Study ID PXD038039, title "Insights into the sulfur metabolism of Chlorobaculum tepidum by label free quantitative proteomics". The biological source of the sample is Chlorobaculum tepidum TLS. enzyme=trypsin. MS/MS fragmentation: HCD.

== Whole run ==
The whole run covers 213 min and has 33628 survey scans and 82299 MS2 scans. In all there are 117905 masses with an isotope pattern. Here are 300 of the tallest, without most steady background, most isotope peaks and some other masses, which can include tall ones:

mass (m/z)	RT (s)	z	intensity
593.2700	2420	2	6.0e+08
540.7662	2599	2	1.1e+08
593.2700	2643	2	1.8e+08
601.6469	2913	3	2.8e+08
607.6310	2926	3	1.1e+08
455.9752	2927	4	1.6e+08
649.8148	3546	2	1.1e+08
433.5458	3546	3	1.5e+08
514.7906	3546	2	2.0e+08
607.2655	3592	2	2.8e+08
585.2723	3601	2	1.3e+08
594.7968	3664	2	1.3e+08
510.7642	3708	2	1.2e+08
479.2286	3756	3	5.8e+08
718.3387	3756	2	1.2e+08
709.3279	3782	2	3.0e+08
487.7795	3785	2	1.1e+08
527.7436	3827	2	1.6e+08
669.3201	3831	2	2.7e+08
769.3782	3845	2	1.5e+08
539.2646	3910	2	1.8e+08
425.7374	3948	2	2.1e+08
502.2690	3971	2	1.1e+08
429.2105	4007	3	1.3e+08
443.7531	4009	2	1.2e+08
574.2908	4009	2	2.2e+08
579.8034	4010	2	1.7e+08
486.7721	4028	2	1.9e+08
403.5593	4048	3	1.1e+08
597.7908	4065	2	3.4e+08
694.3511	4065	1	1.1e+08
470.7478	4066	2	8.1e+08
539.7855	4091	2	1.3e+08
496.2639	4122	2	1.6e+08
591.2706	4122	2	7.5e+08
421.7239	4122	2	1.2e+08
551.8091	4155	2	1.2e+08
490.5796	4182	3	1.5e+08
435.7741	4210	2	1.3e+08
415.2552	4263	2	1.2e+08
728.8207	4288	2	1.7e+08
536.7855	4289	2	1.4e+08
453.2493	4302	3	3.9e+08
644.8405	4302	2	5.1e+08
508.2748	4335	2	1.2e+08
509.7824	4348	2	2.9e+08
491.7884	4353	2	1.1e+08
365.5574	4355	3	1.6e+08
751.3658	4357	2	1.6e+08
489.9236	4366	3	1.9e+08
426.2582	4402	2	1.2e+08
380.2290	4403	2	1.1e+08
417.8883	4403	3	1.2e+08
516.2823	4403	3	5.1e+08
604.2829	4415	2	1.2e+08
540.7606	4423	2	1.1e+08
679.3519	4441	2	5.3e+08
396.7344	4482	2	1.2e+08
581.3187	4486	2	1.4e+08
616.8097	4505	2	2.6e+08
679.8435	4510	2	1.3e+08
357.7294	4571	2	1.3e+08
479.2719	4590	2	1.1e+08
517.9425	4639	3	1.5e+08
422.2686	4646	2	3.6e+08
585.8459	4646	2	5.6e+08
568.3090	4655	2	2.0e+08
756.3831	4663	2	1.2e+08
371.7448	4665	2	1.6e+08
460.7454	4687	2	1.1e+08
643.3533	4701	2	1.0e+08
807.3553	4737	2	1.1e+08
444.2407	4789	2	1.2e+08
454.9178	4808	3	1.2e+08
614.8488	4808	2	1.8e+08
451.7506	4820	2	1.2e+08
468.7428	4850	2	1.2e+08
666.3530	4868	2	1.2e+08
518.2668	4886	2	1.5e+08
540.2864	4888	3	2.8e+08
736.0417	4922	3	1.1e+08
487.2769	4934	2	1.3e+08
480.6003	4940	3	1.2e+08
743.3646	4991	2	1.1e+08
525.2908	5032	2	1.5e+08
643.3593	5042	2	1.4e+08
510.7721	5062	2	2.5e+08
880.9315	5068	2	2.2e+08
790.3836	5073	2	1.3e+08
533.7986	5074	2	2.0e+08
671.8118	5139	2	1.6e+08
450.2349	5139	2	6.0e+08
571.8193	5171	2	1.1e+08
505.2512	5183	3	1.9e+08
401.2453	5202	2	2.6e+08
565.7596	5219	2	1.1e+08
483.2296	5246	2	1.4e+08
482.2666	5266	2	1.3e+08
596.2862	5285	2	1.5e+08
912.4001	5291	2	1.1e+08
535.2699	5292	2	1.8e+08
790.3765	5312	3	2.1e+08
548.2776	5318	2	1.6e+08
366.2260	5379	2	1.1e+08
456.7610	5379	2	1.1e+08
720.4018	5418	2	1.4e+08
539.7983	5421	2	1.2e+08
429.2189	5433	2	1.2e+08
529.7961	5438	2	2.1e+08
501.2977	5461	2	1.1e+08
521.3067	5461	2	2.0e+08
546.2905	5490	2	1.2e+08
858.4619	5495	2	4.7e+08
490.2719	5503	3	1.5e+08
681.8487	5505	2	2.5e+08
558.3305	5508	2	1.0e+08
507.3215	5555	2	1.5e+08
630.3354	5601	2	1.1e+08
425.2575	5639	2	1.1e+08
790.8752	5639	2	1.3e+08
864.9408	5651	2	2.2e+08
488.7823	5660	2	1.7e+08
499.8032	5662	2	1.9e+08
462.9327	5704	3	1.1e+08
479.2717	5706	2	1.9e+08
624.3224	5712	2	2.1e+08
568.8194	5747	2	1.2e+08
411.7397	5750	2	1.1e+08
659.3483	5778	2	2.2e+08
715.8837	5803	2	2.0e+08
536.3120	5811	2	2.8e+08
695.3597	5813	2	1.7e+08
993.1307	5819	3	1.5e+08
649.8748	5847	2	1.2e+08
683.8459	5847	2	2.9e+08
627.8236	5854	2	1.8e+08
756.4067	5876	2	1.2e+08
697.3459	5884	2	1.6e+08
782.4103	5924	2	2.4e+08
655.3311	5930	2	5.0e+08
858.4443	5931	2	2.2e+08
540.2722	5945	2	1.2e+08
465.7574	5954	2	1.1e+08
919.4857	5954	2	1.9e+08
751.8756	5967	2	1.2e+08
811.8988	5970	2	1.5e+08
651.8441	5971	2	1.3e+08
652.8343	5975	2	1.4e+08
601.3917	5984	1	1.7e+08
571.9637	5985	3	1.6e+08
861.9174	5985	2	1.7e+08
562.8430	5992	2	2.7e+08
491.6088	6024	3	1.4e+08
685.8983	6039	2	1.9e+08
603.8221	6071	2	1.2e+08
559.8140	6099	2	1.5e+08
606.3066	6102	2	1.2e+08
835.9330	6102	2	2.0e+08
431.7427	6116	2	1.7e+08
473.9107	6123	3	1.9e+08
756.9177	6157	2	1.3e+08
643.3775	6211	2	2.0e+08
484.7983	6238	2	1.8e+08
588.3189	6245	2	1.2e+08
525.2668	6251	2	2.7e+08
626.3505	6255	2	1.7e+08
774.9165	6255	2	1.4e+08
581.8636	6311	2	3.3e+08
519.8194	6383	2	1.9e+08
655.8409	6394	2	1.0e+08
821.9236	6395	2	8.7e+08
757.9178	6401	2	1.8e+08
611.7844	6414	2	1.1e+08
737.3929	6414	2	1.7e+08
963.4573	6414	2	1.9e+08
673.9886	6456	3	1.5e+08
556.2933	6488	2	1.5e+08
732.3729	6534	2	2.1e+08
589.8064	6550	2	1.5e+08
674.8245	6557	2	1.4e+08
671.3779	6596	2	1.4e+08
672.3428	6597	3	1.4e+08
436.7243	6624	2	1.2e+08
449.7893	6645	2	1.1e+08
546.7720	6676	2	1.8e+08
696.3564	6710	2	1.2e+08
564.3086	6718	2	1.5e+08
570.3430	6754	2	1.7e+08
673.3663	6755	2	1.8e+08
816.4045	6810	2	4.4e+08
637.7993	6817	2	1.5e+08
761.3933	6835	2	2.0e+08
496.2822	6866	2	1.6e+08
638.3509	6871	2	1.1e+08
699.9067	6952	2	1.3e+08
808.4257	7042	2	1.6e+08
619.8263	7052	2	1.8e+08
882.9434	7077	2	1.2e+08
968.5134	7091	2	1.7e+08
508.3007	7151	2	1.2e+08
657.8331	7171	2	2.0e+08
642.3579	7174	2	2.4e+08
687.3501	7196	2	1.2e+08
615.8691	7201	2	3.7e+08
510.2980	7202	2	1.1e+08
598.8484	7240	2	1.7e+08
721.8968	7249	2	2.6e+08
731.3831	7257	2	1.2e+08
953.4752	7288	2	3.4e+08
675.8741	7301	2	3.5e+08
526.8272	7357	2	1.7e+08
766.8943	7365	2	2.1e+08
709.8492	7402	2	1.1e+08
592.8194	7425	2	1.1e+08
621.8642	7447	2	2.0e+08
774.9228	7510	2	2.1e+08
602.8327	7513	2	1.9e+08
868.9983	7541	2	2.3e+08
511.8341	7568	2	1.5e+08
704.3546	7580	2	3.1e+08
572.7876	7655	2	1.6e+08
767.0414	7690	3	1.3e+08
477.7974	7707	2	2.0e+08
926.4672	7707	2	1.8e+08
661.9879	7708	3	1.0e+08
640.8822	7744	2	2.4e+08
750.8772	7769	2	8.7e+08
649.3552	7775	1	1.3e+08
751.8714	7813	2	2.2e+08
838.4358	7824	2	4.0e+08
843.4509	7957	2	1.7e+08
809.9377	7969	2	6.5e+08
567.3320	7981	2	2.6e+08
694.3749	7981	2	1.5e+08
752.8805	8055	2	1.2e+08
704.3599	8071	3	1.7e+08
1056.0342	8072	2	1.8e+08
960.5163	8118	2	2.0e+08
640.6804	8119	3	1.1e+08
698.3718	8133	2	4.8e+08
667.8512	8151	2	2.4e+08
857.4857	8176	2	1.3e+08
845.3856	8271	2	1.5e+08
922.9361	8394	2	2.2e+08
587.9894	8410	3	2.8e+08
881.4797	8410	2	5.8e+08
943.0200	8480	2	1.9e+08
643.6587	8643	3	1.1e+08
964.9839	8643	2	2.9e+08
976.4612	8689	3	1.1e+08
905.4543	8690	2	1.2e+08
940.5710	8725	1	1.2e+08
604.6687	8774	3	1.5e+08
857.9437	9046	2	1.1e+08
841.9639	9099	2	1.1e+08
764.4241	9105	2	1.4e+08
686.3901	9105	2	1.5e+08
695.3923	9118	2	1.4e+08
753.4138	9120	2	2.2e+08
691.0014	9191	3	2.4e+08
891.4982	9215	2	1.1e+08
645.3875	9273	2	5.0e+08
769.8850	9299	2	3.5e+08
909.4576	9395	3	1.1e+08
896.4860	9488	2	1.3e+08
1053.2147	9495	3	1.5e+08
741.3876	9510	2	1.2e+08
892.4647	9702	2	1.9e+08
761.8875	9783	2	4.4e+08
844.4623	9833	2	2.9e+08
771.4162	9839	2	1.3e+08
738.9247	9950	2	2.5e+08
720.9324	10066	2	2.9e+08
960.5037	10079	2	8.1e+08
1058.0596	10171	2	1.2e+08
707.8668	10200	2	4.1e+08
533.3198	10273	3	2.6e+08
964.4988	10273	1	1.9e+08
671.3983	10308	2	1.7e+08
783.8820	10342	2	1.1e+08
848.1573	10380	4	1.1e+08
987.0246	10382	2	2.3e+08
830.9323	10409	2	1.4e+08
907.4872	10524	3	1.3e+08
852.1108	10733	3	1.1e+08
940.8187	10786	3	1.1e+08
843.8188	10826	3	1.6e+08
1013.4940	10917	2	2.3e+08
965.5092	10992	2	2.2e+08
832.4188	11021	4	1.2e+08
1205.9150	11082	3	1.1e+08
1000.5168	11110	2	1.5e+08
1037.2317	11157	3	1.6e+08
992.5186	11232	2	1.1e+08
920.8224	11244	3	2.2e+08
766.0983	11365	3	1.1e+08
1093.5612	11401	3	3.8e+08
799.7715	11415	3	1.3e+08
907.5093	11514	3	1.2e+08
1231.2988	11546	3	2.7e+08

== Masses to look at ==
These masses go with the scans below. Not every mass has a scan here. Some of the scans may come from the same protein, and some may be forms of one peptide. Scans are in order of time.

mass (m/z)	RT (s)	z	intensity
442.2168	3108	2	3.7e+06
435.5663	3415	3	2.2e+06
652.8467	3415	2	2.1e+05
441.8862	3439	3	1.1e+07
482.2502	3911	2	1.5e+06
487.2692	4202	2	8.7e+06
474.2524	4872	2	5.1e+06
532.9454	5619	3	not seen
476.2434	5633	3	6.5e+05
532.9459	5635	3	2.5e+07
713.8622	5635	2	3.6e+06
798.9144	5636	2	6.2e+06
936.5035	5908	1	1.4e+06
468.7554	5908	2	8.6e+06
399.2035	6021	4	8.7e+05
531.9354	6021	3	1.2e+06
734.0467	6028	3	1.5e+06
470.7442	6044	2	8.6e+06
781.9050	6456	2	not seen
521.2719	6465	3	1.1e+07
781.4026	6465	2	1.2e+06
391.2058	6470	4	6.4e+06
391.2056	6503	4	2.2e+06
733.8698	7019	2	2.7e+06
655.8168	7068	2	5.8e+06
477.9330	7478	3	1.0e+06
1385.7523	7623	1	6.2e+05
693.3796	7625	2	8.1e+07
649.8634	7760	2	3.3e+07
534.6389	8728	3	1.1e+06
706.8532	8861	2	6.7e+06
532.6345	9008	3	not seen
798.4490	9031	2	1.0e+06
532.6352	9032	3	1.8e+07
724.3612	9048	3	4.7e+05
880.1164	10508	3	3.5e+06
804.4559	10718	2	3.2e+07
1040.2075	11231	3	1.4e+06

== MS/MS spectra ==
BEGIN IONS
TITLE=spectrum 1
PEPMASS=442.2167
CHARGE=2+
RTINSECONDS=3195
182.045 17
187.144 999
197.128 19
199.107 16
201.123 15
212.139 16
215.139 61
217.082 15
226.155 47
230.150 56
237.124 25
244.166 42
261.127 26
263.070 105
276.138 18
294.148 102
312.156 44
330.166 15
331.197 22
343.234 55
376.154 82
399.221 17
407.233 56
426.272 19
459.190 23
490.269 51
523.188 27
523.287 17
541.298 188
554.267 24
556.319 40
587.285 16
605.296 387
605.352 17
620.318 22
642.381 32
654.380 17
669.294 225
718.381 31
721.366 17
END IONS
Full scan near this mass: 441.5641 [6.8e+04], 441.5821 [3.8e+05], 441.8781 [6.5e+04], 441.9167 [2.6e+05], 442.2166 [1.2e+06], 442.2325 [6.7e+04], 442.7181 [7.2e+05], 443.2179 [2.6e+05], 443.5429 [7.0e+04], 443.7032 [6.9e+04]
Fragment assignments: 294.148 y2+, 407.233 y3+, 554.267 y4+, 669.294 y5+, 215.139 b2+, 330.166 b3+, 230.150 y2-CH4SO+, 276.138 y2-H2O+, 343.234 y3-CH4SO+, 490.269 y4-CH4SO+, 605.296 y5-CH4SO+, 718.381 y6-CH4SO+, 197.128 b2-H2O+, 312.156 b3-H2O+, 459.190 b4-H2O+, 187.144 a2+, 261.127 internal M(ox)L, 263.070 internal DM(ox), 376.154 internal IDM(ox), 523.188 internal DM(ox)LM(ox)
Match: TIDM(ox)LM(ox)K
Match probability: 0.99
From: Small ribosomal subunit protein uS10 (rpsJ, Q8KAH1)

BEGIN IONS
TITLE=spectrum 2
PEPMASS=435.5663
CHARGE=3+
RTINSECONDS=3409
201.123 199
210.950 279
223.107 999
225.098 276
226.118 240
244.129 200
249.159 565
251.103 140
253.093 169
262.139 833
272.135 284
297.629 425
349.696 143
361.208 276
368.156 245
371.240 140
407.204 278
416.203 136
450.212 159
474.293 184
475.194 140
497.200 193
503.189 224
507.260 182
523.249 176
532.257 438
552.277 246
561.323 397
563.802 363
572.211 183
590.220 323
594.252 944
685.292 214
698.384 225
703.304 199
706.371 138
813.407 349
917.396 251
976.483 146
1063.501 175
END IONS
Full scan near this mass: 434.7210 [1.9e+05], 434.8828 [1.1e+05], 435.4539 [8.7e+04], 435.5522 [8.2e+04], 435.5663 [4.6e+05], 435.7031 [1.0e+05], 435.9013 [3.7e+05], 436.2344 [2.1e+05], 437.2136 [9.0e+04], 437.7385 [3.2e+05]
Fragment assignments: 262.139 y2+, 361.208 y3+, 474.293 y4+, 561.323 y5+, 698.384 y6+, 349.696 y6++, 813.407 y7+, 407.204 y7++, 976.483 y8+, 1063.501 y9+, 532.257 y9++, 416.203 b7++, 244.129 y2-H2O+, 523.249 y9-H2O++, 503.189 internal SYDH
Match: LKSYDHSLVDK
Match probability: 0.99
From: Small ribosomal subunit protein uS10 (rpsJ, Q8KAH1)

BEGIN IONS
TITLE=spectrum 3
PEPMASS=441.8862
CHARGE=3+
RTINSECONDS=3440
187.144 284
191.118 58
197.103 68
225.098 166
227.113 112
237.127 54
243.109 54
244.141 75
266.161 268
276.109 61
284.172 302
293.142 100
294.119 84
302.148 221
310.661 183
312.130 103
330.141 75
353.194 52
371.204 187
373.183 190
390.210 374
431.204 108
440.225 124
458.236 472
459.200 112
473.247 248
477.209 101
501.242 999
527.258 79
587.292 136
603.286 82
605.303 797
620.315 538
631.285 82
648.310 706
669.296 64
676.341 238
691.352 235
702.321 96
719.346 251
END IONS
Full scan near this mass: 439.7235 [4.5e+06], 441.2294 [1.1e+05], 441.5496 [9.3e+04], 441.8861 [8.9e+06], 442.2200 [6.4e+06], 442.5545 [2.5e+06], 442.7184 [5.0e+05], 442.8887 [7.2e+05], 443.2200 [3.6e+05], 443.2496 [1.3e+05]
Fragment assignments: 284.172 y2+, 371.204 y3+, 458.236 y4+, 605.303 y5+, 676.341 y6+, 244.141 b2+, 373.183 b3+, 501.242 b4+, 648.310 b5+, 719.346 b6+, 266.161 y2-H2O+, 353.194 y3-H2O+, 440.225 y4-H2O+, 587.292 y5-H2O+, 227.113 b2-NH3+, 631.285 b5-NH3+, 702.321 b6-NH3+, 473.247 a4+, 620.315 a5+, 691.352 a6+, 197.103 internal SH-CO, 225.098 internal SH, 294.119 internal SSH-H2O, 312.130 internal SSH, 459.200 internal FSSH
Match: SREQFAFSSHK
Match probability: 0.99
From: Small ribosomal subunit protein uS10 (rpsJ, Q8KAH1)

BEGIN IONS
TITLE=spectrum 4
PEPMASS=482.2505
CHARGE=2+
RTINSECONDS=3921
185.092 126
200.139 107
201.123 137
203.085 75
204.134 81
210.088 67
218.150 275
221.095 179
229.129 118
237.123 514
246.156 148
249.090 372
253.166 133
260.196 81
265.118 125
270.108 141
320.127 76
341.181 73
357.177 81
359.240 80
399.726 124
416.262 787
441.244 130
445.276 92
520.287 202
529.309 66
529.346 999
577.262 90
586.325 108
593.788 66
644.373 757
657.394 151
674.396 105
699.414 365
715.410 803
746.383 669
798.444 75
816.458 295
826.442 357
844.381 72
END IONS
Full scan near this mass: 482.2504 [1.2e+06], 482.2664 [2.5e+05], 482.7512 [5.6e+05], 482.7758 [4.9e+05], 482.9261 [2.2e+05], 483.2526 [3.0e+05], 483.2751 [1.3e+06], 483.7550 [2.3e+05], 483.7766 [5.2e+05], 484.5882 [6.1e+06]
Fragment assignments: 246.156 y2+, 359.240 y3+, 416.262 y4+, 529.346 y5+, 644.373 y6+, 715.410 y7+, 816.458 y8+, 249.090 b2+, 320.127 b3+, 229.129 y2-NH3+, 798.444 y8-H2O+, 399.726 y8-H2O++, 185.092 b2-CH4SO+, 221.095 a2+, 357.177 internal ADLG
Match: M(ox)TADLGIAR
Match probability: 0.99
From: Ribosome-binding factor A (rbfA, Q8KFT0)

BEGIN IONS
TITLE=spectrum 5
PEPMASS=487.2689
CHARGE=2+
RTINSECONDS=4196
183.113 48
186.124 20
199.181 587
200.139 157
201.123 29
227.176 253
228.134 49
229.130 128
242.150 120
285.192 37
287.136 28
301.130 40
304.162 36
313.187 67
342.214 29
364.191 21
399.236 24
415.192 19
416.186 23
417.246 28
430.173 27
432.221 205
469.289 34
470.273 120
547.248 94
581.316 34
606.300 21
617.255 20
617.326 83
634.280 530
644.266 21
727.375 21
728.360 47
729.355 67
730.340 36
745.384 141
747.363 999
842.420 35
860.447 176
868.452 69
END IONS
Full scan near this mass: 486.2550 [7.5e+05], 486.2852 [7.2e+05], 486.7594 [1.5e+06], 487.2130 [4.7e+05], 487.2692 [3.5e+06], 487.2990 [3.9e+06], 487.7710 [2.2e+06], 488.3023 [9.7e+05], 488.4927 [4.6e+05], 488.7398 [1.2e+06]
Fragment assignments: 304.162 y2+, 432.221 y3+, 547.248 y4+, 634.280 y5+, 747.363 y6+, 860.447 y7+, 227.176 b2+, 287.136 y2-NH3+, 415.192 y3-NH3+, 617.255 y5-NH3+, 729.355 y6-H2O+, 730.340 y6-NH3+, 199.181 a2+, 183.113 internal LS-H2O, 201.123 internal LS
Match: LLLSDQER
Match probability: 0.99
From: thioredoxin-dependent peroxiredoxin (bcp-2, Q8KAZ7)

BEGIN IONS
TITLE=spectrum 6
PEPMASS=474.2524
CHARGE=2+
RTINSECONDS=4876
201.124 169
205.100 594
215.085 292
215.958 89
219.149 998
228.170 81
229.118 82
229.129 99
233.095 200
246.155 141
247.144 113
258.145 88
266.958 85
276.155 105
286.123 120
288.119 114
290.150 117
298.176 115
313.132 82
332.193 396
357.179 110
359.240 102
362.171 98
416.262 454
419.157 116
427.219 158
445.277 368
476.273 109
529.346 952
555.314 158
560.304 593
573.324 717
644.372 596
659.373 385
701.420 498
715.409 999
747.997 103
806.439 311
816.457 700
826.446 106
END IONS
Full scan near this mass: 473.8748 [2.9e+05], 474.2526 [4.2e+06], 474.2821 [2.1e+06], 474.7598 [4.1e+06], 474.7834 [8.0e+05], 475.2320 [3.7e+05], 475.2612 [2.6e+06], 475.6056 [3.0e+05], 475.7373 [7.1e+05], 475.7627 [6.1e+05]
Against scan 4, this peptide measures about 16.00 Da lighter. Recurring here: that scan's y2+, y3+, y4+, y5+, y6+, y7+ and y8+. Shifted by that mass: that scan's b2+ to 233.095.
Fragment assignments: 246.155 y2+, 359.240 y3+, 416.262 y4+, 529.346 y5+, 644.372 y6+, 715.409 y7+, 816.457 y8+, 233.095 b2+, 419.157 b4+, 229.129 y2-NH3+, 215.085 b2-H2O+, 286.123 b3-H2O+, 205.100 a2+, 201.124 internal DL-CO, 229.118 internal DL, 288.119 internal TAD, 357.179 internal ADLG
Match: MTADLGIAR
Match probability: 0.99
From: Ribosome-binding factor A (rbfA, Q8KFT0)
Probable co-eluting peptide: AAFVDIGQK [z=2] - 290.150 b3+, 332.193 y3+, 445.277 y4+, 560.304 y5+, 659.373 y6+, 806.439 y7+

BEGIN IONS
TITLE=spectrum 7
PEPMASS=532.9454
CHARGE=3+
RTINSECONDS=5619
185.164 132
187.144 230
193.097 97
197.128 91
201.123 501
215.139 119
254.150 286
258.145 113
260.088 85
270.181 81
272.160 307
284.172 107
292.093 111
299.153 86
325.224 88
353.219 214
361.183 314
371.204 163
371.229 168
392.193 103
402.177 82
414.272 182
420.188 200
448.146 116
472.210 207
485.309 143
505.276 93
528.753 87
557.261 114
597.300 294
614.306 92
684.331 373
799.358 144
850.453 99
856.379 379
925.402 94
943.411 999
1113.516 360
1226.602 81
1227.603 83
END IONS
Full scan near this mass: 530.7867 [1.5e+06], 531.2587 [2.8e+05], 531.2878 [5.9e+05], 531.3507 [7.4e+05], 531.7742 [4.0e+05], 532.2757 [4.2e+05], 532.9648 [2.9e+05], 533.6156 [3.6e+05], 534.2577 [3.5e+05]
Fragment assignments: 284.172 y2+, 371.204 y3+, 597.300 y5+, 299.153 y5++, 684.331 y6+, 799.358 y7+, 856.379 y8+, 943.411 y9+, 472.210 y9++, 528.753 y10++, 1113.516 y11+, 557.261 y11++, 1226.602 y12+, 272.160 b3+, 371.229 b4+, 925.402 y9-H2O+, 254.150 b3-H2O+, 353.219 b4-H2O+, 187.144 internal IT-CO, 197.128 internal IT-H2O, 201.123 internal TV, 215.139 internal IT, 258.145 internal GIS, 260.088 internal SGD, 270.181 internal VIG, 1227.603 y12+ 13C
Match: GITVIGISGDSPESHK
Match probability: 0.99
From: thioredoxin-dependent peroxiredoxin (bcp-2, Q8KAZ7)

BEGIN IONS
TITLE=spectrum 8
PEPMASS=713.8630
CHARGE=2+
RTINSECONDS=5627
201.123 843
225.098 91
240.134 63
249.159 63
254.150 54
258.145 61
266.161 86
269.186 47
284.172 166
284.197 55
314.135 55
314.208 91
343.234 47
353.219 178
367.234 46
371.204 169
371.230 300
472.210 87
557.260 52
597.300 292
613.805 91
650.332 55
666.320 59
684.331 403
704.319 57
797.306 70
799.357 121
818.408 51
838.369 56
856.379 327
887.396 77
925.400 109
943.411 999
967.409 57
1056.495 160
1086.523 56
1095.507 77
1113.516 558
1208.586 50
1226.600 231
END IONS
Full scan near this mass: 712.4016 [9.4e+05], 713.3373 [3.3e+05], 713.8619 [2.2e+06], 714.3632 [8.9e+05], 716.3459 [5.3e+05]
Against scan 7, the neutral mass is about 170.10 Da lighter. The peaks in common include scan 7's y6+, y7+, y8+, y9+, y9++, y11+, y11++ and y12+. Moved by the same mass: scan 7's b4+ to 201.123 (b2+ here).
Fragment assignments: 284.172 y2+, 371.204 y3+, 597.300 y5+, 684.331 y6+, 799.357 y7+, 856.379 y8+, 943.411 y9+, 472.210 y9++, 1056.495 y10+, 1113.516 y11+, 557.260 y11++, 1226.600 y12+, 613.805 y12++, 201.123 b2+, 314.208 b3+, 371.230 b4+, 266.161 y2-H2O+, 666.320 y6-H2O+, 838.369 y8-H2O+, 925.400 y9-H2O+, 1095.507 y11-H2O+, 1208.586 y12-H2O+, 353.219 b4-H2O+, 343.234 a4+, 225.098 internal SH, 240.134 internal GIS-H2O, 258.145 internal GIS, 284.197 internal IGI, 314.135 internal SPE
Match: TVIGISGDSPESHK
Match probability: 0.99
From: thioredoxin-dependent peroxiredoxin (bcp-2, Q8KAZ7)

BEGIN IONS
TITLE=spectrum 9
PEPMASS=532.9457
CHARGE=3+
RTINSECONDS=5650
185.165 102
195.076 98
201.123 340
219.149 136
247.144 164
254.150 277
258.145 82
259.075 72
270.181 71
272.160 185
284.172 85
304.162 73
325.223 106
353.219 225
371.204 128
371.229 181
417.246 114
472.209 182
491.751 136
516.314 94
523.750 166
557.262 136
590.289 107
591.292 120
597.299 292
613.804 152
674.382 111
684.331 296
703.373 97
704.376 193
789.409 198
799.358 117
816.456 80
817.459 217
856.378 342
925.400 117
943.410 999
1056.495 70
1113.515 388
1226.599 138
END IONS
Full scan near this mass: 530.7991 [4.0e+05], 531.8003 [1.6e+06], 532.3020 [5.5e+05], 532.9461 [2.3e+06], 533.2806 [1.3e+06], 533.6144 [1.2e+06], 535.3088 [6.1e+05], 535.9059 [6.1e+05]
Same precursor as scan 7. Recurring here: that scan's y6+, y7+, y8+, y9+, y9++, y11+, y11++ and y12+.
Fragment assignments: 284.172 y2+, 371.204 y3+, 597.299 y5+, 684.331 y6+, 799.358 y7+, 856.378 y8+, 943.410 y9+, 472.209 y9++, 1056.495 y10+, 1113.515 y11+, 557.262 y11++, 1226.599 y12+, 613.804 y12++, 272.160 b3+, 371.229 b4+, 925.400 y9-H2O+, 254.150 b3-H2O+, 353.219 b4-H2O+, 201.123 internal TV, 258.145 internal GIS, 270.181 internal VIG
Match: GITVIGISGDSPESHK
Match probability: 0.99
From: thioredoxin-dependent peroxiredoxin (bcp-2, Q8KAZ7)

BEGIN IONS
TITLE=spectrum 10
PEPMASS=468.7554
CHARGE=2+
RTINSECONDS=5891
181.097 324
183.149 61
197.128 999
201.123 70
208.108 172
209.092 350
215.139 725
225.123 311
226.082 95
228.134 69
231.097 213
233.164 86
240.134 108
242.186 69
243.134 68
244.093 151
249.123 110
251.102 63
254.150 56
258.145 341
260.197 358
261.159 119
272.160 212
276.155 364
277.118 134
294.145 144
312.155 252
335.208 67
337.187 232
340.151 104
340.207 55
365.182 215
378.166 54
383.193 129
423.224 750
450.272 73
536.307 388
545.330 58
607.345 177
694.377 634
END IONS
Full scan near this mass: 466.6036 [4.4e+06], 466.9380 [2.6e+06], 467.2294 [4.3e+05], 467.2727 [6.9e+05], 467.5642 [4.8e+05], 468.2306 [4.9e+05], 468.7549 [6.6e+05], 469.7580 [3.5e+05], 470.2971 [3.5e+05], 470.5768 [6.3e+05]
Fragment assignments: 276.155 y2+, 423.224 y3+, 536.307 y4+, 607.345 y5+, 694.377 y6+, 243.134 b2+, 258.145 y2-H2O+, 225.123 b2-H2O+, 312.155 b3-H2O+, 383.193 b4-H2O+, 215.139 a2+, 201.123 internal LS, 233.164 internal IF-CO, 249.123 internal FE-CO, 254.150 internal LSA-H2O, 261.159 internal IF, 272.160 internal LSA, 277.118 internal FE
Match: ELSAIFEK
Match probability: 0.99
From: Ribosome-binding factor A (rbfA, Q8KFT0)

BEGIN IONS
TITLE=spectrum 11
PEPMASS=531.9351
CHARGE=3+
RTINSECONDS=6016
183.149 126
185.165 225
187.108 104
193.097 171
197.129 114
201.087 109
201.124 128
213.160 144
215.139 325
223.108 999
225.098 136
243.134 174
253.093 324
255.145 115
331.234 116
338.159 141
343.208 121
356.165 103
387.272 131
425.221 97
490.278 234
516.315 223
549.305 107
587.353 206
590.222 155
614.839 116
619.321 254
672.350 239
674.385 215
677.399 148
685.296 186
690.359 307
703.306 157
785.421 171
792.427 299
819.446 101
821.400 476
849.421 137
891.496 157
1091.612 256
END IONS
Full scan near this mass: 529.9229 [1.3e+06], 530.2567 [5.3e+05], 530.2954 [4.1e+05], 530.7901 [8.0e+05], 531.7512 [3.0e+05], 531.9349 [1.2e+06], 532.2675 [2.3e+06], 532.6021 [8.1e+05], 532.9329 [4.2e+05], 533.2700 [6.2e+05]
Fragment assignments: 331.234 y3+, 549.305 y4+, 677.399 y5+, 792.427 y6+, 891.496 y7+, 1091.612 y9+, 614.839 y10++, 672.350 y11++, 590.222 b5+, 703.306 b6+, 685.296 b6-H2O+, 223.108 a2+
Match: SYDHSLVDKW(diox)ALK
Match probability: 0.90
From: Small ribosomal subunit protein uS10 (rpsJ, Q8KAH1)

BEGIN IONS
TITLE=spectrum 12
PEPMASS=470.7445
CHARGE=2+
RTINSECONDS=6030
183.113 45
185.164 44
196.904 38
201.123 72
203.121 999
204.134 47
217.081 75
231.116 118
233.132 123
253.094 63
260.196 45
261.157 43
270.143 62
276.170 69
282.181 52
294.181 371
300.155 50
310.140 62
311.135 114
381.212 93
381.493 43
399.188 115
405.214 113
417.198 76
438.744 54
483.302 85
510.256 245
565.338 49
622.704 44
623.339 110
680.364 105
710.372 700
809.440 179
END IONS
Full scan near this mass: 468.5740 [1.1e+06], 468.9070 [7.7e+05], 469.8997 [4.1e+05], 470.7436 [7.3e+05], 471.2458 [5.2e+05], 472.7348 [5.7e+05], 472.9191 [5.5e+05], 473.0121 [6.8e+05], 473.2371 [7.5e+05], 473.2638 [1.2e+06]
Fragment assignments: 294.181 y2+, 510.256 y4+, 623.339 y5+, 710.372 y6+, 809.440 y7+, 231.116 b2+, 276.170 y2-H2O+, 405.214 y3-H2O+, 203.121 a2+, 183.113 internal SL-H2O, 201.123 internal SL, 217.081 internal SE, 417.198 internal SLSE
Match: MVSLSEFK
Match probability: 0.99
From: thioredoxin-dependent peroxiredoxin (bcp-2, Q8KAZ7)

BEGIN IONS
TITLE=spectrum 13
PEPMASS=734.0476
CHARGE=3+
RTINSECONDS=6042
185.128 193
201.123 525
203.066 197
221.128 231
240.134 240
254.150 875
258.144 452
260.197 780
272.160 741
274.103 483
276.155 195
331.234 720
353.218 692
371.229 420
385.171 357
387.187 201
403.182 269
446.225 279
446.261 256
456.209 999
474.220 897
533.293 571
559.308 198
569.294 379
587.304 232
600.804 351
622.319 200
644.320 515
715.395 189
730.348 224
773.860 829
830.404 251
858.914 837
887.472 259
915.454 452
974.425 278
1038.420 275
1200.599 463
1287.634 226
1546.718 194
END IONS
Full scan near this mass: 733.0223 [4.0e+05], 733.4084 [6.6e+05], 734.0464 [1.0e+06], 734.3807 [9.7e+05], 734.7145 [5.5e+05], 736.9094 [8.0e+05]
Against scan 9, this peptide measures about 603.31 Da heavier. The peaks in common include scan 9's b3+ and b4+. Shifted by that mass, divided by the ion's charge: scan 9's y2+ to 887.472 (y7+ here), y5+ to 1200.599 (y10+ here), y6+ to 1287.634 (y11+ here), y9+ to 1546.718 (y14+ here), y9++ to 773.860 (y14++ here).
Fragment assignments: 276.155 y2+, 622.319 y5+, 887.472 y7+, 1200.599 y10+, 600.804 y10++, 1287.634 y11+, 644.320 y11++, 730.348 y13++, 1546.718 y14+, 773.860 y14++, 830.404 y15++, 858.914 y16++, 915.454 y17++, 272.160 b3+, 371.229 b4+, 258.144 y2-H2O+, 254.150 b3-H2O+, 353.218 b4-H2O+, 201.123 internal TV, 203.066 internal DS
Match: GITVIGISGDSPESHKQFAEK
Match probability: 0.99
From: thioredoxin-dependent peroxiredoxin (bcp-2, Q8KAZ7)

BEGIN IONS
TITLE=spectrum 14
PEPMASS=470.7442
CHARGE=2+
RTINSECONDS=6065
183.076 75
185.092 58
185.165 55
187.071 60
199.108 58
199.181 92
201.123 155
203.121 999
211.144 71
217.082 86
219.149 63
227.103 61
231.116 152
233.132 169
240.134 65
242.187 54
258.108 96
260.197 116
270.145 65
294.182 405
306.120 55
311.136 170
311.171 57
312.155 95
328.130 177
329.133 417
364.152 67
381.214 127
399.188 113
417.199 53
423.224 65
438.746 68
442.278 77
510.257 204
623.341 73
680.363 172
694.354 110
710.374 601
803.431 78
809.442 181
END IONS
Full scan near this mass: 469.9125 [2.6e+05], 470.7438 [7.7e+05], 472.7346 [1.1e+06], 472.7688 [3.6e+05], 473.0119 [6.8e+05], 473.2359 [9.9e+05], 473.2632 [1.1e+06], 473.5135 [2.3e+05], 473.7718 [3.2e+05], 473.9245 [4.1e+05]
Same precursor as scan 12. The peaks in common include that scan's b2+, y2+, y4+, y5+, y6+ and y7+.
Fragment assignments: 294.182 y2+, 423.224 y3+, 510.257 y4+, 623.341 y5+, 710.374 y6+, 809.442 y7+, 231.116 b2+, 203.121 a2+, 201.123 internal SL, 217.082 internal SE, 364.152 internal SEF, 417.199 internal SLSE
Match: MVSLSEFK
Match probability: 0.99
From: thioredoxin-dependent peroxiredoxin (bcp-2, Q8KAZ7)

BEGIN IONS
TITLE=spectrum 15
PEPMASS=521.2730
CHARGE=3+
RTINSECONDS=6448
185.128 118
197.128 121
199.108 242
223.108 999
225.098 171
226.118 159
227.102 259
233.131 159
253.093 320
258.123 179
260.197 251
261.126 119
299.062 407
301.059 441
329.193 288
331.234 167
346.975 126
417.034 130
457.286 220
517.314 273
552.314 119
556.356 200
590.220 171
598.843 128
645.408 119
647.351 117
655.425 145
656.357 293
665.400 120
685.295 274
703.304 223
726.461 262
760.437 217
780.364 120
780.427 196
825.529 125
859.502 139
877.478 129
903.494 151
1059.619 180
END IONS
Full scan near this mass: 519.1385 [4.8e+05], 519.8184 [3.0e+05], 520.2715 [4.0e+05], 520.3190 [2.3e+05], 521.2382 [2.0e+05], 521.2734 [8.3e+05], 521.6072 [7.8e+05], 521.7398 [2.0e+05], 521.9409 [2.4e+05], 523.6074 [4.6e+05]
Against scan 11, the neutral mass is about 31.99 Da lighter. Shared peaks include scan 11's b5+, b6+ and y3+. Moved by the same mass: scan 11's y4+ to 517.314, y5+ to 645.408, y6+ to 760.437, y7+ to 859.502, y9+ to 1059.619.
Fragment assignments: 260.197 y2+, 331.234 y3+, 517.314 y4+, 645.408 y5+, 760.437 y6+, 859.502 y7+, 1059.619 y9+, 598.843 y10++, 656.357 y11++, 590.220 b5+, 703.304 b6+, 647.351 y11-H2O++, 685.295 b6-H2O+, 223.108 a2+, 185.128 internal AL, 225.098 internal HS, 253.093 internal DH, 258.123 internal WA
Match: SYDHSLVDKWALK
Match probability: 0.99
From: Small ribosomal subunit protein uS10 (rpsJ, Q8KAH1)

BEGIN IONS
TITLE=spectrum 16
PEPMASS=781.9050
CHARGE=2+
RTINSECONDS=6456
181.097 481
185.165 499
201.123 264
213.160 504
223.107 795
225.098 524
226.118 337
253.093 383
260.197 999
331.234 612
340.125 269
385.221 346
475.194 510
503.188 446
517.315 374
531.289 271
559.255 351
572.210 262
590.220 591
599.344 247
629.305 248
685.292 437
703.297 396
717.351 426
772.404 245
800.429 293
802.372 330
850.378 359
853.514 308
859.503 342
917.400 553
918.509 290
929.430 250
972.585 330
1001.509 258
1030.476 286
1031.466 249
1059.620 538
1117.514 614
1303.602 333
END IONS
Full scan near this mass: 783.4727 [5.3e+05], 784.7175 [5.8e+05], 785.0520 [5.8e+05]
Fragment assignments: 260.197 y2+, 331.234 y3+, 517.315 y4+, 859.503 y7+, 972.585 y8+, 1059.620 y9+, 503.188 b4+, 590.220 b5+, 802.372 b7+, 917.400 b8+, 572.210 b5-H2O+, 685.292 b6-H2O+, 223.107 a2+, 475.194 a4+, 772.404 p-H2O++, 185.165 internal LV-CO, 201.123 internal SL, 213.160 internal LV, 225.098 internal HS, 253.093 internal DH, 340.125 internal DHS
Match: SYDHSLVDKWALK selected as M+1
Match probability: 0.99
From: Small ribosomal subunit protein uS10 (rpsJ, Q8KAH1)

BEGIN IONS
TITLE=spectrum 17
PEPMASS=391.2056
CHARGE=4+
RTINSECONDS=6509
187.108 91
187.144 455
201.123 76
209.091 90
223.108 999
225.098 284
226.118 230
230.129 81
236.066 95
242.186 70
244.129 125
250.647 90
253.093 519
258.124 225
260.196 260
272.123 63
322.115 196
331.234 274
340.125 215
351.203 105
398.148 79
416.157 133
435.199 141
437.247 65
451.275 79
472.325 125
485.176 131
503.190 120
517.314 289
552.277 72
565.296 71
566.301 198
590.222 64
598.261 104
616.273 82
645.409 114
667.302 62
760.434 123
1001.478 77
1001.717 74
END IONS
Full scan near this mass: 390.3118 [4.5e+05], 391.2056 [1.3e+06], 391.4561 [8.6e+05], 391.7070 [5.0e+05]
The same neutral mass as scan 15, in a different charge state. The peaks in common include scan 15's b5+, y2+, y3+, y4+, y5+ and y6+.
Fragment assignments: 260.196 y2+, 331.234 y3+, 517.314 y4+, 645.409 y5+, 760.434 y6+, 503.190 b4+, 590.222 b5+, 242.186 y2-H2O+, 250.647 y4-NH3++, 485.176 b4-H2O+, 223.108 a2+, 322.115 internal DHS-H2O, 340.125 internal DHS, 416.157 internal YDH
Match: SYDHSLVDKWALK
Match probability: 0.99
From: Small ribosomal subunit protein uS10 (rpsJ, Q8KAH1)

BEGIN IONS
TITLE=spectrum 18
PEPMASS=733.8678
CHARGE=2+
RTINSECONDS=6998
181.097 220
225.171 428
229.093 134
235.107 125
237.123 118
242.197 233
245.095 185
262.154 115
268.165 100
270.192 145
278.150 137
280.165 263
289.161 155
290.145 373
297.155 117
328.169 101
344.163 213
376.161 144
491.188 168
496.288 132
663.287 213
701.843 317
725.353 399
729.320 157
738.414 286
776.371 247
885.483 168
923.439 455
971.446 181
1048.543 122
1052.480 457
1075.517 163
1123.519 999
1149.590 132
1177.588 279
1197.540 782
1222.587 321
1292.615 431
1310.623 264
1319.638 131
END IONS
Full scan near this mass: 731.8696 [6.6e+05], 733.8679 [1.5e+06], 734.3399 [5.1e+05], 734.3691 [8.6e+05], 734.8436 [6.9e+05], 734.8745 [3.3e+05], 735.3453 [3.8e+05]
Fragment assignments: 290.145 y2+, 729.320 y5+, 971.446 y7+, 1197.540 y9+, 1310.623 y10+, 270.192 b2+, 496.288 b4+, 738.414 b6+, 885.483 b7+, 1048.543 b8+, 1177.588 b9+, 1292.615 b10+, 242.197 a2+, 1149.590 a9+, 725.353 p-NH3++
Match: RIPELEFYEDR
Match probability: 0.99
From: Ribosome-binding factor A (rbfA, Q8KFT0)
Probable co-eluting peptide: M(ox)PVAEFLNMENR [z=2] - 245.095 b2+, 289.161 y2+, 344.163 b3+, 663.287 y5+, 776.371 y6+, 923.439 y7+, 1052.480 y8+, 1123.519 y9+, 1222.587 y10+, 1319.638 y11+

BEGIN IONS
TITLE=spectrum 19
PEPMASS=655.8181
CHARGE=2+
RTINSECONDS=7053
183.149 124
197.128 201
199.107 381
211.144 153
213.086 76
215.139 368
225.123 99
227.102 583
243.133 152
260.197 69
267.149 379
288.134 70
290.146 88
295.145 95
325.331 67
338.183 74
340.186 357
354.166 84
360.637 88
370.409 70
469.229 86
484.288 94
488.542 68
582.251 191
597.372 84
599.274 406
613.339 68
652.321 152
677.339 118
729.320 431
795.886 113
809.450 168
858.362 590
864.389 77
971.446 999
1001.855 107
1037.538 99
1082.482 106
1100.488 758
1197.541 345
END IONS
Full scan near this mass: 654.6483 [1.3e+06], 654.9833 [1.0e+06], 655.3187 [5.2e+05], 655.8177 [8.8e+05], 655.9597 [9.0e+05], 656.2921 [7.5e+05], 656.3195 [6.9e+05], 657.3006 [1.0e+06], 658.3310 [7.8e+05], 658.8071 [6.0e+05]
Compared with scan 18, this peptide measures about 156.10 Da lighter. Recurring here: scan 18's y2+, y5+, y7+ and y9+. Shifted by that mass: that scan's b4+ to 340.186 (b3+ here).
Fragment assignments: 290.146 y2+, 582.251 y4+, 729.320 y5+, 858.362 y6+, 971.446 y7+, 1100.488 y8+, 1197.541 y9+, 599.274 y9++, 211.144 b2+, 340.186 b3+, 1082.482 y8-H2O+, 183.149 a2+, 199.107 internal PE-CO, 215.139 internal EL-CO, 225.123 internal EL-H2O, 227.102 internal PE, 243.133 internal EL, 469.229 internal PELE
Match: IPELEFYEDR
Match probability: 0.99
From: Ribosome-binding factor A (rbfA, Q8KFT0)

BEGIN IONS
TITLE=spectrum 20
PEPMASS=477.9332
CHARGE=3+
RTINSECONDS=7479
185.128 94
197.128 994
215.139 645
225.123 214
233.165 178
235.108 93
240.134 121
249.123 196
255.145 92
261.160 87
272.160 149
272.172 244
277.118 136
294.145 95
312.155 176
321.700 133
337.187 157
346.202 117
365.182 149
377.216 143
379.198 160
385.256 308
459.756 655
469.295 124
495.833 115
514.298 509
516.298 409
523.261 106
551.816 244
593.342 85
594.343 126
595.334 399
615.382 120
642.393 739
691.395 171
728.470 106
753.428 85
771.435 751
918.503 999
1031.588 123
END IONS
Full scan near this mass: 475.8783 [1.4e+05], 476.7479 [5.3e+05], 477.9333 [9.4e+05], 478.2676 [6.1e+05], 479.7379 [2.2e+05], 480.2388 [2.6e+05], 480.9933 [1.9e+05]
Fragment assignments: 272.172 y2+, 385.256 y3+, 514.298 y4+, 642.393 y5+, 321.700 y5++, 771.435 y6+, 1031.588 y8+, 516.298 y8++, 551.816 y9++, 595.334 y10++, 255.145 y2-NH3+, 753.428 y6-H2O+, 377.216 y6-H2O++, 225.123 b2-H2O+, 312.155 b3-H2O+, 215.139 a2+, 185.128 internal AI, 233.165 internal IF-CO, 249.123 internal FE-CO, 261.160 internal IF, 272.160 internal LSA, 277.118 internal FE
Match: ELSAIFEKELPR
Match probability: 0.99
From: Ribosome-binding factor A (rbfA, Q8KFT0)

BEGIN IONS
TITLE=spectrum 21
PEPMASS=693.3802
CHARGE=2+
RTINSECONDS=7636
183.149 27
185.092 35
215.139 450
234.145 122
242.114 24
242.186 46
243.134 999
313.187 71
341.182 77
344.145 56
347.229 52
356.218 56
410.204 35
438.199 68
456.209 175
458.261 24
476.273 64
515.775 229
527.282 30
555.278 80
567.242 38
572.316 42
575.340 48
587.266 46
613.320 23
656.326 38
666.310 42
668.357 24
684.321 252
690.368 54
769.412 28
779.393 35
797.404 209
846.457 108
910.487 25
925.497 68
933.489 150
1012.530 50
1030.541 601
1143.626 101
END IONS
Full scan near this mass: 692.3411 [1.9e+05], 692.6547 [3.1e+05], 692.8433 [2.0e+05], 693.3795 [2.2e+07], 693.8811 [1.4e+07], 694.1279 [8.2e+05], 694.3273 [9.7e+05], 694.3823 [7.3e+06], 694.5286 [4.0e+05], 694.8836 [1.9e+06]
Fragment assignments: 234.145 y2+, 347.229 y3+, 476.273 y4+, 575.340 y5+, 690.368 y6+, 846.457 y8+, 933.489 y9+, 1030.541 y10+, 515.775 y10++, 1143.626 y11+, 572.316 y11++, 243.134 b2+, 356.218 b3+, 910.487 b9+, 458.261 y4-H2O+, 1012.530 y10-H2O+, 215.139 a2+, 185.092 internal PS, 242.114 internal PSG, 242.186 internal IK, 341.182 internal PSGV, 344.145 internal DVE, 456.209 internal PSGVD, 555.278 internal PSGVDV
Match: LELPSGVDVEIKS
Match probability: 0.99
From: Small ribosomal subunit protein uS10 (rpsJ, Q8KAH1)

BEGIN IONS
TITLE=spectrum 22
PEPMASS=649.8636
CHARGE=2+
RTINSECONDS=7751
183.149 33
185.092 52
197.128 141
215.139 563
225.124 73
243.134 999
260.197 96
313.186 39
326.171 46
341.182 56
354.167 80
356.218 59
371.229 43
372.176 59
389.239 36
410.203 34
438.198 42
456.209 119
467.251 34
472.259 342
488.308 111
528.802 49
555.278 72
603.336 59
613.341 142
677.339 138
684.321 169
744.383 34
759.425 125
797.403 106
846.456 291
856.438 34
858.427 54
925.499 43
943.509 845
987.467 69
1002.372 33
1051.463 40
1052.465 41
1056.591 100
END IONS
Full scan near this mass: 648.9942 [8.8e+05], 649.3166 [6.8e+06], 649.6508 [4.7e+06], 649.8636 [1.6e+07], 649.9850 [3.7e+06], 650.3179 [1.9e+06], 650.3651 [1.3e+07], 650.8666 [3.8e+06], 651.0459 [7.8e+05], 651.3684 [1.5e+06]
Against scan 21, this peptide measures about 87.03 Da lighter. The peaks in common include that scan's b2+ and b3+. Moved by the same mass: that scan's y3+ to 260.197 (y2+ here), y4+ to 389.239 (y3+ here), y5+ to 488.308 (y4+ here), y6+ to 603.336 (y5+ here), y8+ to 759.425 (y7+ here).
Fragment assignments: 260.197 y2+, 389.239 y3+, 488.308 y4+, 603.336 y5+, 759.425 y7+, 846.456 y8+, 943.509 y9+, 472.259 y9++, 1056.591 y10+, 528.802 y10++, 243.134 b2+, 356.218 b3+, 371.229 y3-H2O+, 925.499 y9-H2O+, 225.124 b2-H2O+, 215.139 a2+, 185.092 internal PS, 341.182 internal PSGV, 456.209 internal PSGVD, 555.278 internal PSGVDV
Match: LELPSGVDVEIK
Match probability: 0.99
From: Small ribosomal subunit protein uS10 (rpsJ, Q8KAH1)

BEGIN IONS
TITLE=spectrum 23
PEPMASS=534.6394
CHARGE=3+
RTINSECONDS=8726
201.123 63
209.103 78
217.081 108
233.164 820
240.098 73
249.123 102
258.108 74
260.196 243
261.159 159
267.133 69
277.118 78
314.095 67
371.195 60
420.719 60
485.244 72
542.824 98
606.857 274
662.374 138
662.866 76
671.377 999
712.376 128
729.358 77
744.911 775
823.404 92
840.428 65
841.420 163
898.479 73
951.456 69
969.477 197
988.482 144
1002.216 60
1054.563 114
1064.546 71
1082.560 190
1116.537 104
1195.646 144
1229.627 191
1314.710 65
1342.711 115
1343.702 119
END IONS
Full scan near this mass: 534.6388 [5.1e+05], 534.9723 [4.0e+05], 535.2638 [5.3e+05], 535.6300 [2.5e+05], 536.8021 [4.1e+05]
Fragment assignments: 260.196 y2+, 542.824 y9++, 606.857 y10++, 671.377 y11++, 744.911 y12++, 261.159 b2+, 1229.627 b10+, 1342.711 b11+, 662.374 y11-H2O++, 233.164 a2+, 1314.710 a11+, 240.098 internal EQ-H2O, 249.123 internal FE-CO, 258.108 internal EQ, 277.118 internal FE, 371.195 internal IEQ
Match: LFEQANRIEQLLK
Match probability: 0.99
From: Ribosome-binding factor A (rbfA, Q8KFT0)

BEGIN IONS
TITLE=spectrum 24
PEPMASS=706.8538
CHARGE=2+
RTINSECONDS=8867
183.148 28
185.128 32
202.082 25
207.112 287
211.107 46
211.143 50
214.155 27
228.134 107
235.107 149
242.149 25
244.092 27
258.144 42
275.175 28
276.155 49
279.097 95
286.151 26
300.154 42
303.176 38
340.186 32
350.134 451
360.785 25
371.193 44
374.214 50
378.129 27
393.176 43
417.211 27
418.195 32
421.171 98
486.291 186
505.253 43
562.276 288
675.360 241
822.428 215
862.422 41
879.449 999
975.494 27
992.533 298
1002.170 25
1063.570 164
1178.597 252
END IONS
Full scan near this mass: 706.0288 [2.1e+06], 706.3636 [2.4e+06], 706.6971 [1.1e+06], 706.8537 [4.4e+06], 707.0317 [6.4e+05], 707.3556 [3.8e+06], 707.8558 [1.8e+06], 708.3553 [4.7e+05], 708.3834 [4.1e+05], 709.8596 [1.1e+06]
Fragment assignments: 303.176 y2+, 374.214 y3+, 505.253 y4+, 562.276 y5+, 675.360 y6+, 822.428 y7+, 879.449 y8+, 992.533 y9+, 1063.570 y10+, 1178.597 y11+, 235.107 b2+, 350.134 b3+, 421.171 b4+, 286.151 y2-NH3+, 862.422 y8-NH3+, 207.112 a2+, 393.176 a4+, 185.128 internal AL, 242.149 internal ALG, 279.097 internal YD, 300.154 internal DAL
Match: AYDALGFLGMAQR
Match probability: 0.99
From: thioredoxin-dependent peroxiredoxin (bcp-2, Q8KAZ7)

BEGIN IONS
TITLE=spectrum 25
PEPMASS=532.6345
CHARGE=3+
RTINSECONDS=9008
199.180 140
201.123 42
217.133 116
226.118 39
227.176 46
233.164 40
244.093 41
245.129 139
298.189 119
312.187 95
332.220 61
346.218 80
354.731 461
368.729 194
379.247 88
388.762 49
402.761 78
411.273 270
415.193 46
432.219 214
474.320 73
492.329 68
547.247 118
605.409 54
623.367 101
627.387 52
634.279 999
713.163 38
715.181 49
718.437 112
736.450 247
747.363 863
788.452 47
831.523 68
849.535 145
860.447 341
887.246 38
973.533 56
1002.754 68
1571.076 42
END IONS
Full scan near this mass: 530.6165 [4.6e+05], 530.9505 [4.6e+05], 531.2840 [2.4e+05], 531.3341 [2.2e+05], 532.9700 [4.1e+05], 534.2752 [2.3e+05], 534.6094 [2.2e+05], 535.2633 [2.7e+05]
Relative to scan 5, the neutral mass is about 622.36 Da heavier. Shared peaks include scan 5's y3+, y4+, y5+, y6+ and y7+. Moved by the same mass: that scan's b2+ to 849.535 (b7+ here).
Fragment assignments: 432.219 y3+, 547.247 y4+, 634.279 y5+, 747.363 y6+, 860.447 y7+, 973.533 y8+, 379.247 b3+, 623.367 b5+, 312.187 b5++, 736.450 b6+, 368.729 b6++, 849.535 b7+, 415.193 y3-NH3+, 718.437 b6-H2O+, 831.523 b7-H2O+, 199.180 internal LL-CO, 201.123 internal LS, 217.133 internal PF-CO, 227.176 internal LL, 244.093 internal DQ, 245.129 internal PF
Match: HKLPFLLLSDQER
Match probability: 0.99
From: thioredoxin-dependent peroxiredoxin (bcp-2, Q8KAZ7)

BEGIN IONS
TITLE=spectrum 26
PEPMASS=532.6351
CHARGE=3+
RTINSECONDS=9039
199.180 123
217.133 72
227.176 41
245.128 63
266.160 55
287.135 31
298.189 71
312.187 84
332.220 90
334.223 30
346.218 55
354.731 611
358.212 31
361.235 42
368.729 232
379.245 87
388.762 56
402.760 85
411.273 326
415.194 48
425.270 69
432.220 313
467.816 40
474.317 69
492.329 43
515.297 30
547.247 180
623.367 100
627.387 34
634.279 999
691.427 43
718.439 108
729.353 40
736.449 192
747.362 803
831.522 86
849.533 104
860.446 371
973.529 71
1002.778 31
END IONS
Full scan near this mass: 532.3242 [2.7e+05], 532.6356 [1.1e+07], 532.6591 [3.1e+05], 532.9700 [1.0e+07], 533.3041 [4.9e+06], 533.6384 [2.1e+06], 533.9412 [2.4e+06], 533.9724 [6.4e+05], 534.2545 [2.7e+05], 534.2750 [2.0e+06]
The same precursor as scan 25. Recurring here: scan 25's b6++, b7+, y3+, y4+, y5+, y6+, y7+ and y8+.
Fragment assignments: 432.220 y3+, 547.247 y4+, 634.279 y5+, 747.362 y6+, 860.446 y7+, 973.529 y8+, 266.160 b2+, 379.245 b3+, 623.367 b5+, 312.187 b5++, 736.449 b6+, 368.729 b6++, 849.533 b7+, 425.270 b7++, 287.135 y2-NH3+, 415.194 y3-NH3+, 729.353 y6-H2O+, 361.235 b3-H2O+, 718.439 b6-H2O+, 831.522 b7-H2O+, 199.180 internal LL-CO, 217.133 internal PF-CO, 227.176 internal LL, 245.128 internal PF, 358.212 internal LPF
Match: HKLPFLLLSDQER
Match probability: 0.99
From: thioredoxin-dependent peroxiredoxin (bcp-2, Q8KAZ7)

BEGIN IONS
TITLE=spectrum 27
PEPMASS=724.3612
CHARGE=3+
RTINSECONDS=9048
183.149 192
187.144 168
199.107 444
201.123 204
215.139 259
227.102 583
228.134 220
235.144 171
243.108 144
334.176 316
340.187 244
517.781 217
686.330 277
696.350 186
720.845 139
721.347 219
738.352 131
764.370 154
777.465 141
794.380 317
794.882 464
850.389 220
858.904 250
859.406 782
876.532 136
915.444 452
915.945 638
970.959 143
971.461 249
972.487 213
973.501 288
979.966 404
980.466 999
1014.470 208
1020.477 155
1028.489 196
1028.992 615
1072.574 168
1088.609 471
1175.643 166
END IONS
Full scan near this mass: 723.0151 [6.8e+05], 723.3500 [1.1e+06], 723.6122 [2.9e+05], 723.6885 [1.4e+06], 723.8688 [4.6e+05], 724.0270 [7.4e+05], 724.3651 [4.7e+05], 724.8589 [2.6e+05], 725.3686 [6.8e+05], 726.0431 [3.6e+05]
Fragment assignments: 764.370 y6+, 720.845 y11++, 794.380 y12++, 858.904 y13++, 915.444 y14++, 979.966 y15++, 1028.489 y16++, 340.187 b3+, 850.389 y13-NH3++, 970.959 y15-H2O++, 971.461 y15-NH3++, 183.149 a2+, 721.347 y11++ 13C, 794.882 y12++ 13C, 859.406 y13++ 13C, 915.945 y14++ 13C, 980.466 y15++ 13C, 1028.992 y16++ 13C
Match: IPELEFYEDRLFEQANR selected as M+2
Match probability: 0.90
From: Ribosome-binding factor A (rbfA, Q8KFT0)

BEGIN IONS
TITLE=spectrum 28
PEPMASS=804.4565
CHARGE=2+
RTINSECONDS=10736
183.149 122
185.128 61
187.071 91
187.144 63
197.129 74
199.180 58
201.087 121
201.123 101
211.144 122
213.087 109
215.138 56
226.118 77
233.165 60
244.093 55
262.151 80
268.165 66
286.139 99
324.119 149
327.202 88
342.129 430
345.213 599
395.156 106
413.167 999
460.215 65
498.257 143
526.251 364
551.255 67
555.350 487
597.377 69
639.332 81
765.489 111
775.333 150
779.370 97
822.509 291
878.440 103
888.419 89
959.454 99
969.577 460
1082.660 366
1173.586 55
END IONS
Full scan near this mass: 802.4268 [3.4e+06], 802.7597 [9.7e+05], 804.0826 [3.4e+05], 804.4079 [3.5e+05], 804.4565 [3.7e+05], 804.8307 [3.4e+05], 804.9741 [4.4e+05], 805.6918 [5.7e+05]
Fragment assignments: 345.213 y3+, 555.350 y5+, 765.489 y7+, 822.509 y8+, 969.577 y9+, 1082.660 y10+, 213.087 b2+, 342.129 b3+, 413.167 b4+, 526.251 b5+, 639.332 b6+, 327.202 y3-H2O+, 324.119 b3-H2O+, 395.156 b4-H2O+, 498.257 a5+, 183.149 internal PI-CO, 185.128 internal AI, 201.087 internal EA, 211.144 internal PI, 268.165 internal GPI
Match: (pyro)-QTEAIIFGPIPLPTK
Match probability: 0.99
From: Small ribosomal subunit protein uS10 (rpsJ, Q8KAH1)

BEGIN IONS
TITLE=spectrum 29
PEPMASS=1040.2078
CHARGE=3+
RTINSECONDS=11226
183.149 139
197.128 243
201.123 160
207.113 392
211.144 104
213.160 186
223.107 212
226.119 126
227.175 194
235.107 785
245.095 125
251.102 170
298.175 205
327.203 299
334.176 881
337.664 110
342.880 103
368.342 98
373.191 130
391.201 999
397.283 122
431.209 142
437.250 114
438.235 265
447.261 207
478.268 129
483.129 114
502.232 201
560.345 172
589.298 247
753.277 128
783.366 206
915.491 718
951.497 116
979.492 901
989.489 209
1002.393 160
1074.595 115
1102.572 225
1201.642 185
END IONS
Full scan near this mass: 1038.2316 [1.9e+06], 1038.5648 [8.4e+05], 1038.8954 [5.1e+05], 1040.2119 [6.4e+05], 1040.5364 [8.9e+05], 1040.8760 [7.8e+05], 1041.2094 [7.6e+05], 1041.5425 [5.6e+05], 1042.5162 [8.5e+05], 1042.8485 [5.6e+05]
Fragment assignments: 391.201 y3+, 783.366 y6+, 979.492 y8+, 235.107 b2+, 334.176 b3+, 447.261 b4+, 560.345 b5+, 989.489 b9+, 1102.572 b10+, 1201.642 b11+, 327.203 y3-CH4SO+, 373.191 y3-H2O+, 502.232 y4-NH3+, 915.491 y8-CH4SO+, 207.113 a2+, 183.149 internal LP-CO, 197.128 internal PV, 201.123 internal LS, 211.144 internal LP, 213.160 internal VL, 223.107 internal SY-CO, 226.119 internal QP, 227.175 internal LI, 245.095 internal PM(ox), 251.102 internal SY, 298.175 internal PVT, 589.298 internal PVTYQ
Match: AYVLIDEQGLVLLSYSDFLPVTYQPM(ox)K
Match probability: 0.90
From: thioredoxin-dependent peroxiredoxin (bcp-2, Q8KAZ7)

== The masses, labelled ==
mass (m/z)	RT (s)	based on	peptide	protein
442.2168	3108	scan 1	TIDM(ox)LM(ox)K	rpsJ
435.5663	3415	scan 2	LKSYDHSLVDK	rpsJ
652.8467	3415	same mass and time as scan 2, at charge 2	LKSYDHSLVDK	rpsJ
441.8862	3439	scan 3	SREQFAFSSHK	rpsJ
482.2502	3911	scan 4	M(ox)TADLGIAR	rbfA
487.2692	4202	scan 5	LLLSDQER	bcp-2
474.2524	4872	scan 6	MTADLGIAR	rbfA
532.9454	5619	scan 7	GITVIGISGDSPESHK	bcp-2
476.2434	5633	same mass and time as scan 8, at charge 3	TVIGISGDSPESHK	bcp-2
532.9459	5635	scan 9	GITVIGISGDSPESHK	bcp-2
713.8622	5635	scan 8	TVIGISGDSPESHK	bcp-2
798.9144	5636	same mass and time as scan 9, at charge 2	GITVIGISGDSPESHK	bcp-2
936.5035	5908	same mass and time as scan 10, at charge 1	ELSAIFEK	rbfA
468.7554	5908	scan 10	ELSAIFEK	rbfA
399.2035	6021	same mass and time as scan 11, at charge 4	SYDHSLVDKW(diox)ALK	rpsJ
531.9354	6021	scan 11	SYDHSLVDKW(diox)ALK	rpsJ
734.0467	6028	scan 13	GITVIGISGDSPESHKQFAEK	bcp-2
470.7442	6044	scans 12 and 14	MVSLSEFK	bcp-2
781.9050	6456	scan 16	SYDHSLVDKWALK selected as M+1	rpsJ
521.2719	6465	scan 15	SYDHSLVDKWALK	rpsJ
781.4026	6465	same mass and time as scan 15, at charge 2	SYDHSLVDKWALK	rpsJ
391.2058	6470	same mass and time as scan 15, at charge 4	SYDHSLVDKWALK	rpsJ
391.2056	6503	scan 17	SYDHSLVDKWALK	rpsJ
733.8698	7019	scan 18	RIPELEFYEDR	rbfA
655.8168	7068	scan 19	IPELEFYEDR	rbfA
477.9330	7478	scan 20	ELSAIFEKELPR	rbfA
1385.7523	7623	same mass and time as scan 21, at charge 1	LELPSGVDVEIKS	rpsJ
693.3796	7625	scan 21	LELPSGVDVEIKS	rpsJ
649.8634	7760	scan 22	LELPSGVDVEIK	rpsJ
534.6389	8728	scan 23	LFEQANRIEQLLK	rbfA
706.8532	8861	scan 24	AYDALGFLGMAQR	bcp-2
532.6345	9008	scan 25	HKLPFLLLSDQER	bcp-2
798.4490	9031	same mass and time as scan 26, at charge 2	HKLPFLLLSDQER	bcp-2
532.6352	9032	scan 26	HKLPFLLLSDQER	bcp-2
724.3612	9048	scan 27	IPELEFYEDRLFEQANR selected as M+2	rbfA
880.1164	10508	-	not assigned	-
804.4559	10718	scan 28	(pyro)-QTEAIIFGPIPLPTK	rpsJ
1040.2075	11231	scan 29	AYVLIDEQGLVLLSYSDFLPVTYQPM(ox)K	bcp-2

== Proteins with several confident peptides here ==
- Scans 1, 2, 3, 11, 15, 16, 17, 21, 22 and 28: 7 peptides of Small ribosomal subunit protein uS10 (rpsJ, Q8KAH1). These scans cover residues 11-25, 32-46, 62-72 and 84-103 of its 103 residues.
- Scans 4, 6, 10, 18, 19, 20, 23 and 27: 7 peptides of Ribosome-binding factor A (rbfA, Q8KFT0). These scans cover residues 15-26, 38-46 and 86-109 of its 120 residues.
- Scans 5, 7, 8, 9, 12, 13, 14, 24, 25, 26 and 29: 8 peptides of thioredoxin-dependent peroxiredoxin (bcp-2, Q8KAZ7). These scans cover residues 20-27, 62-95 and 100-139 of its 148 residues.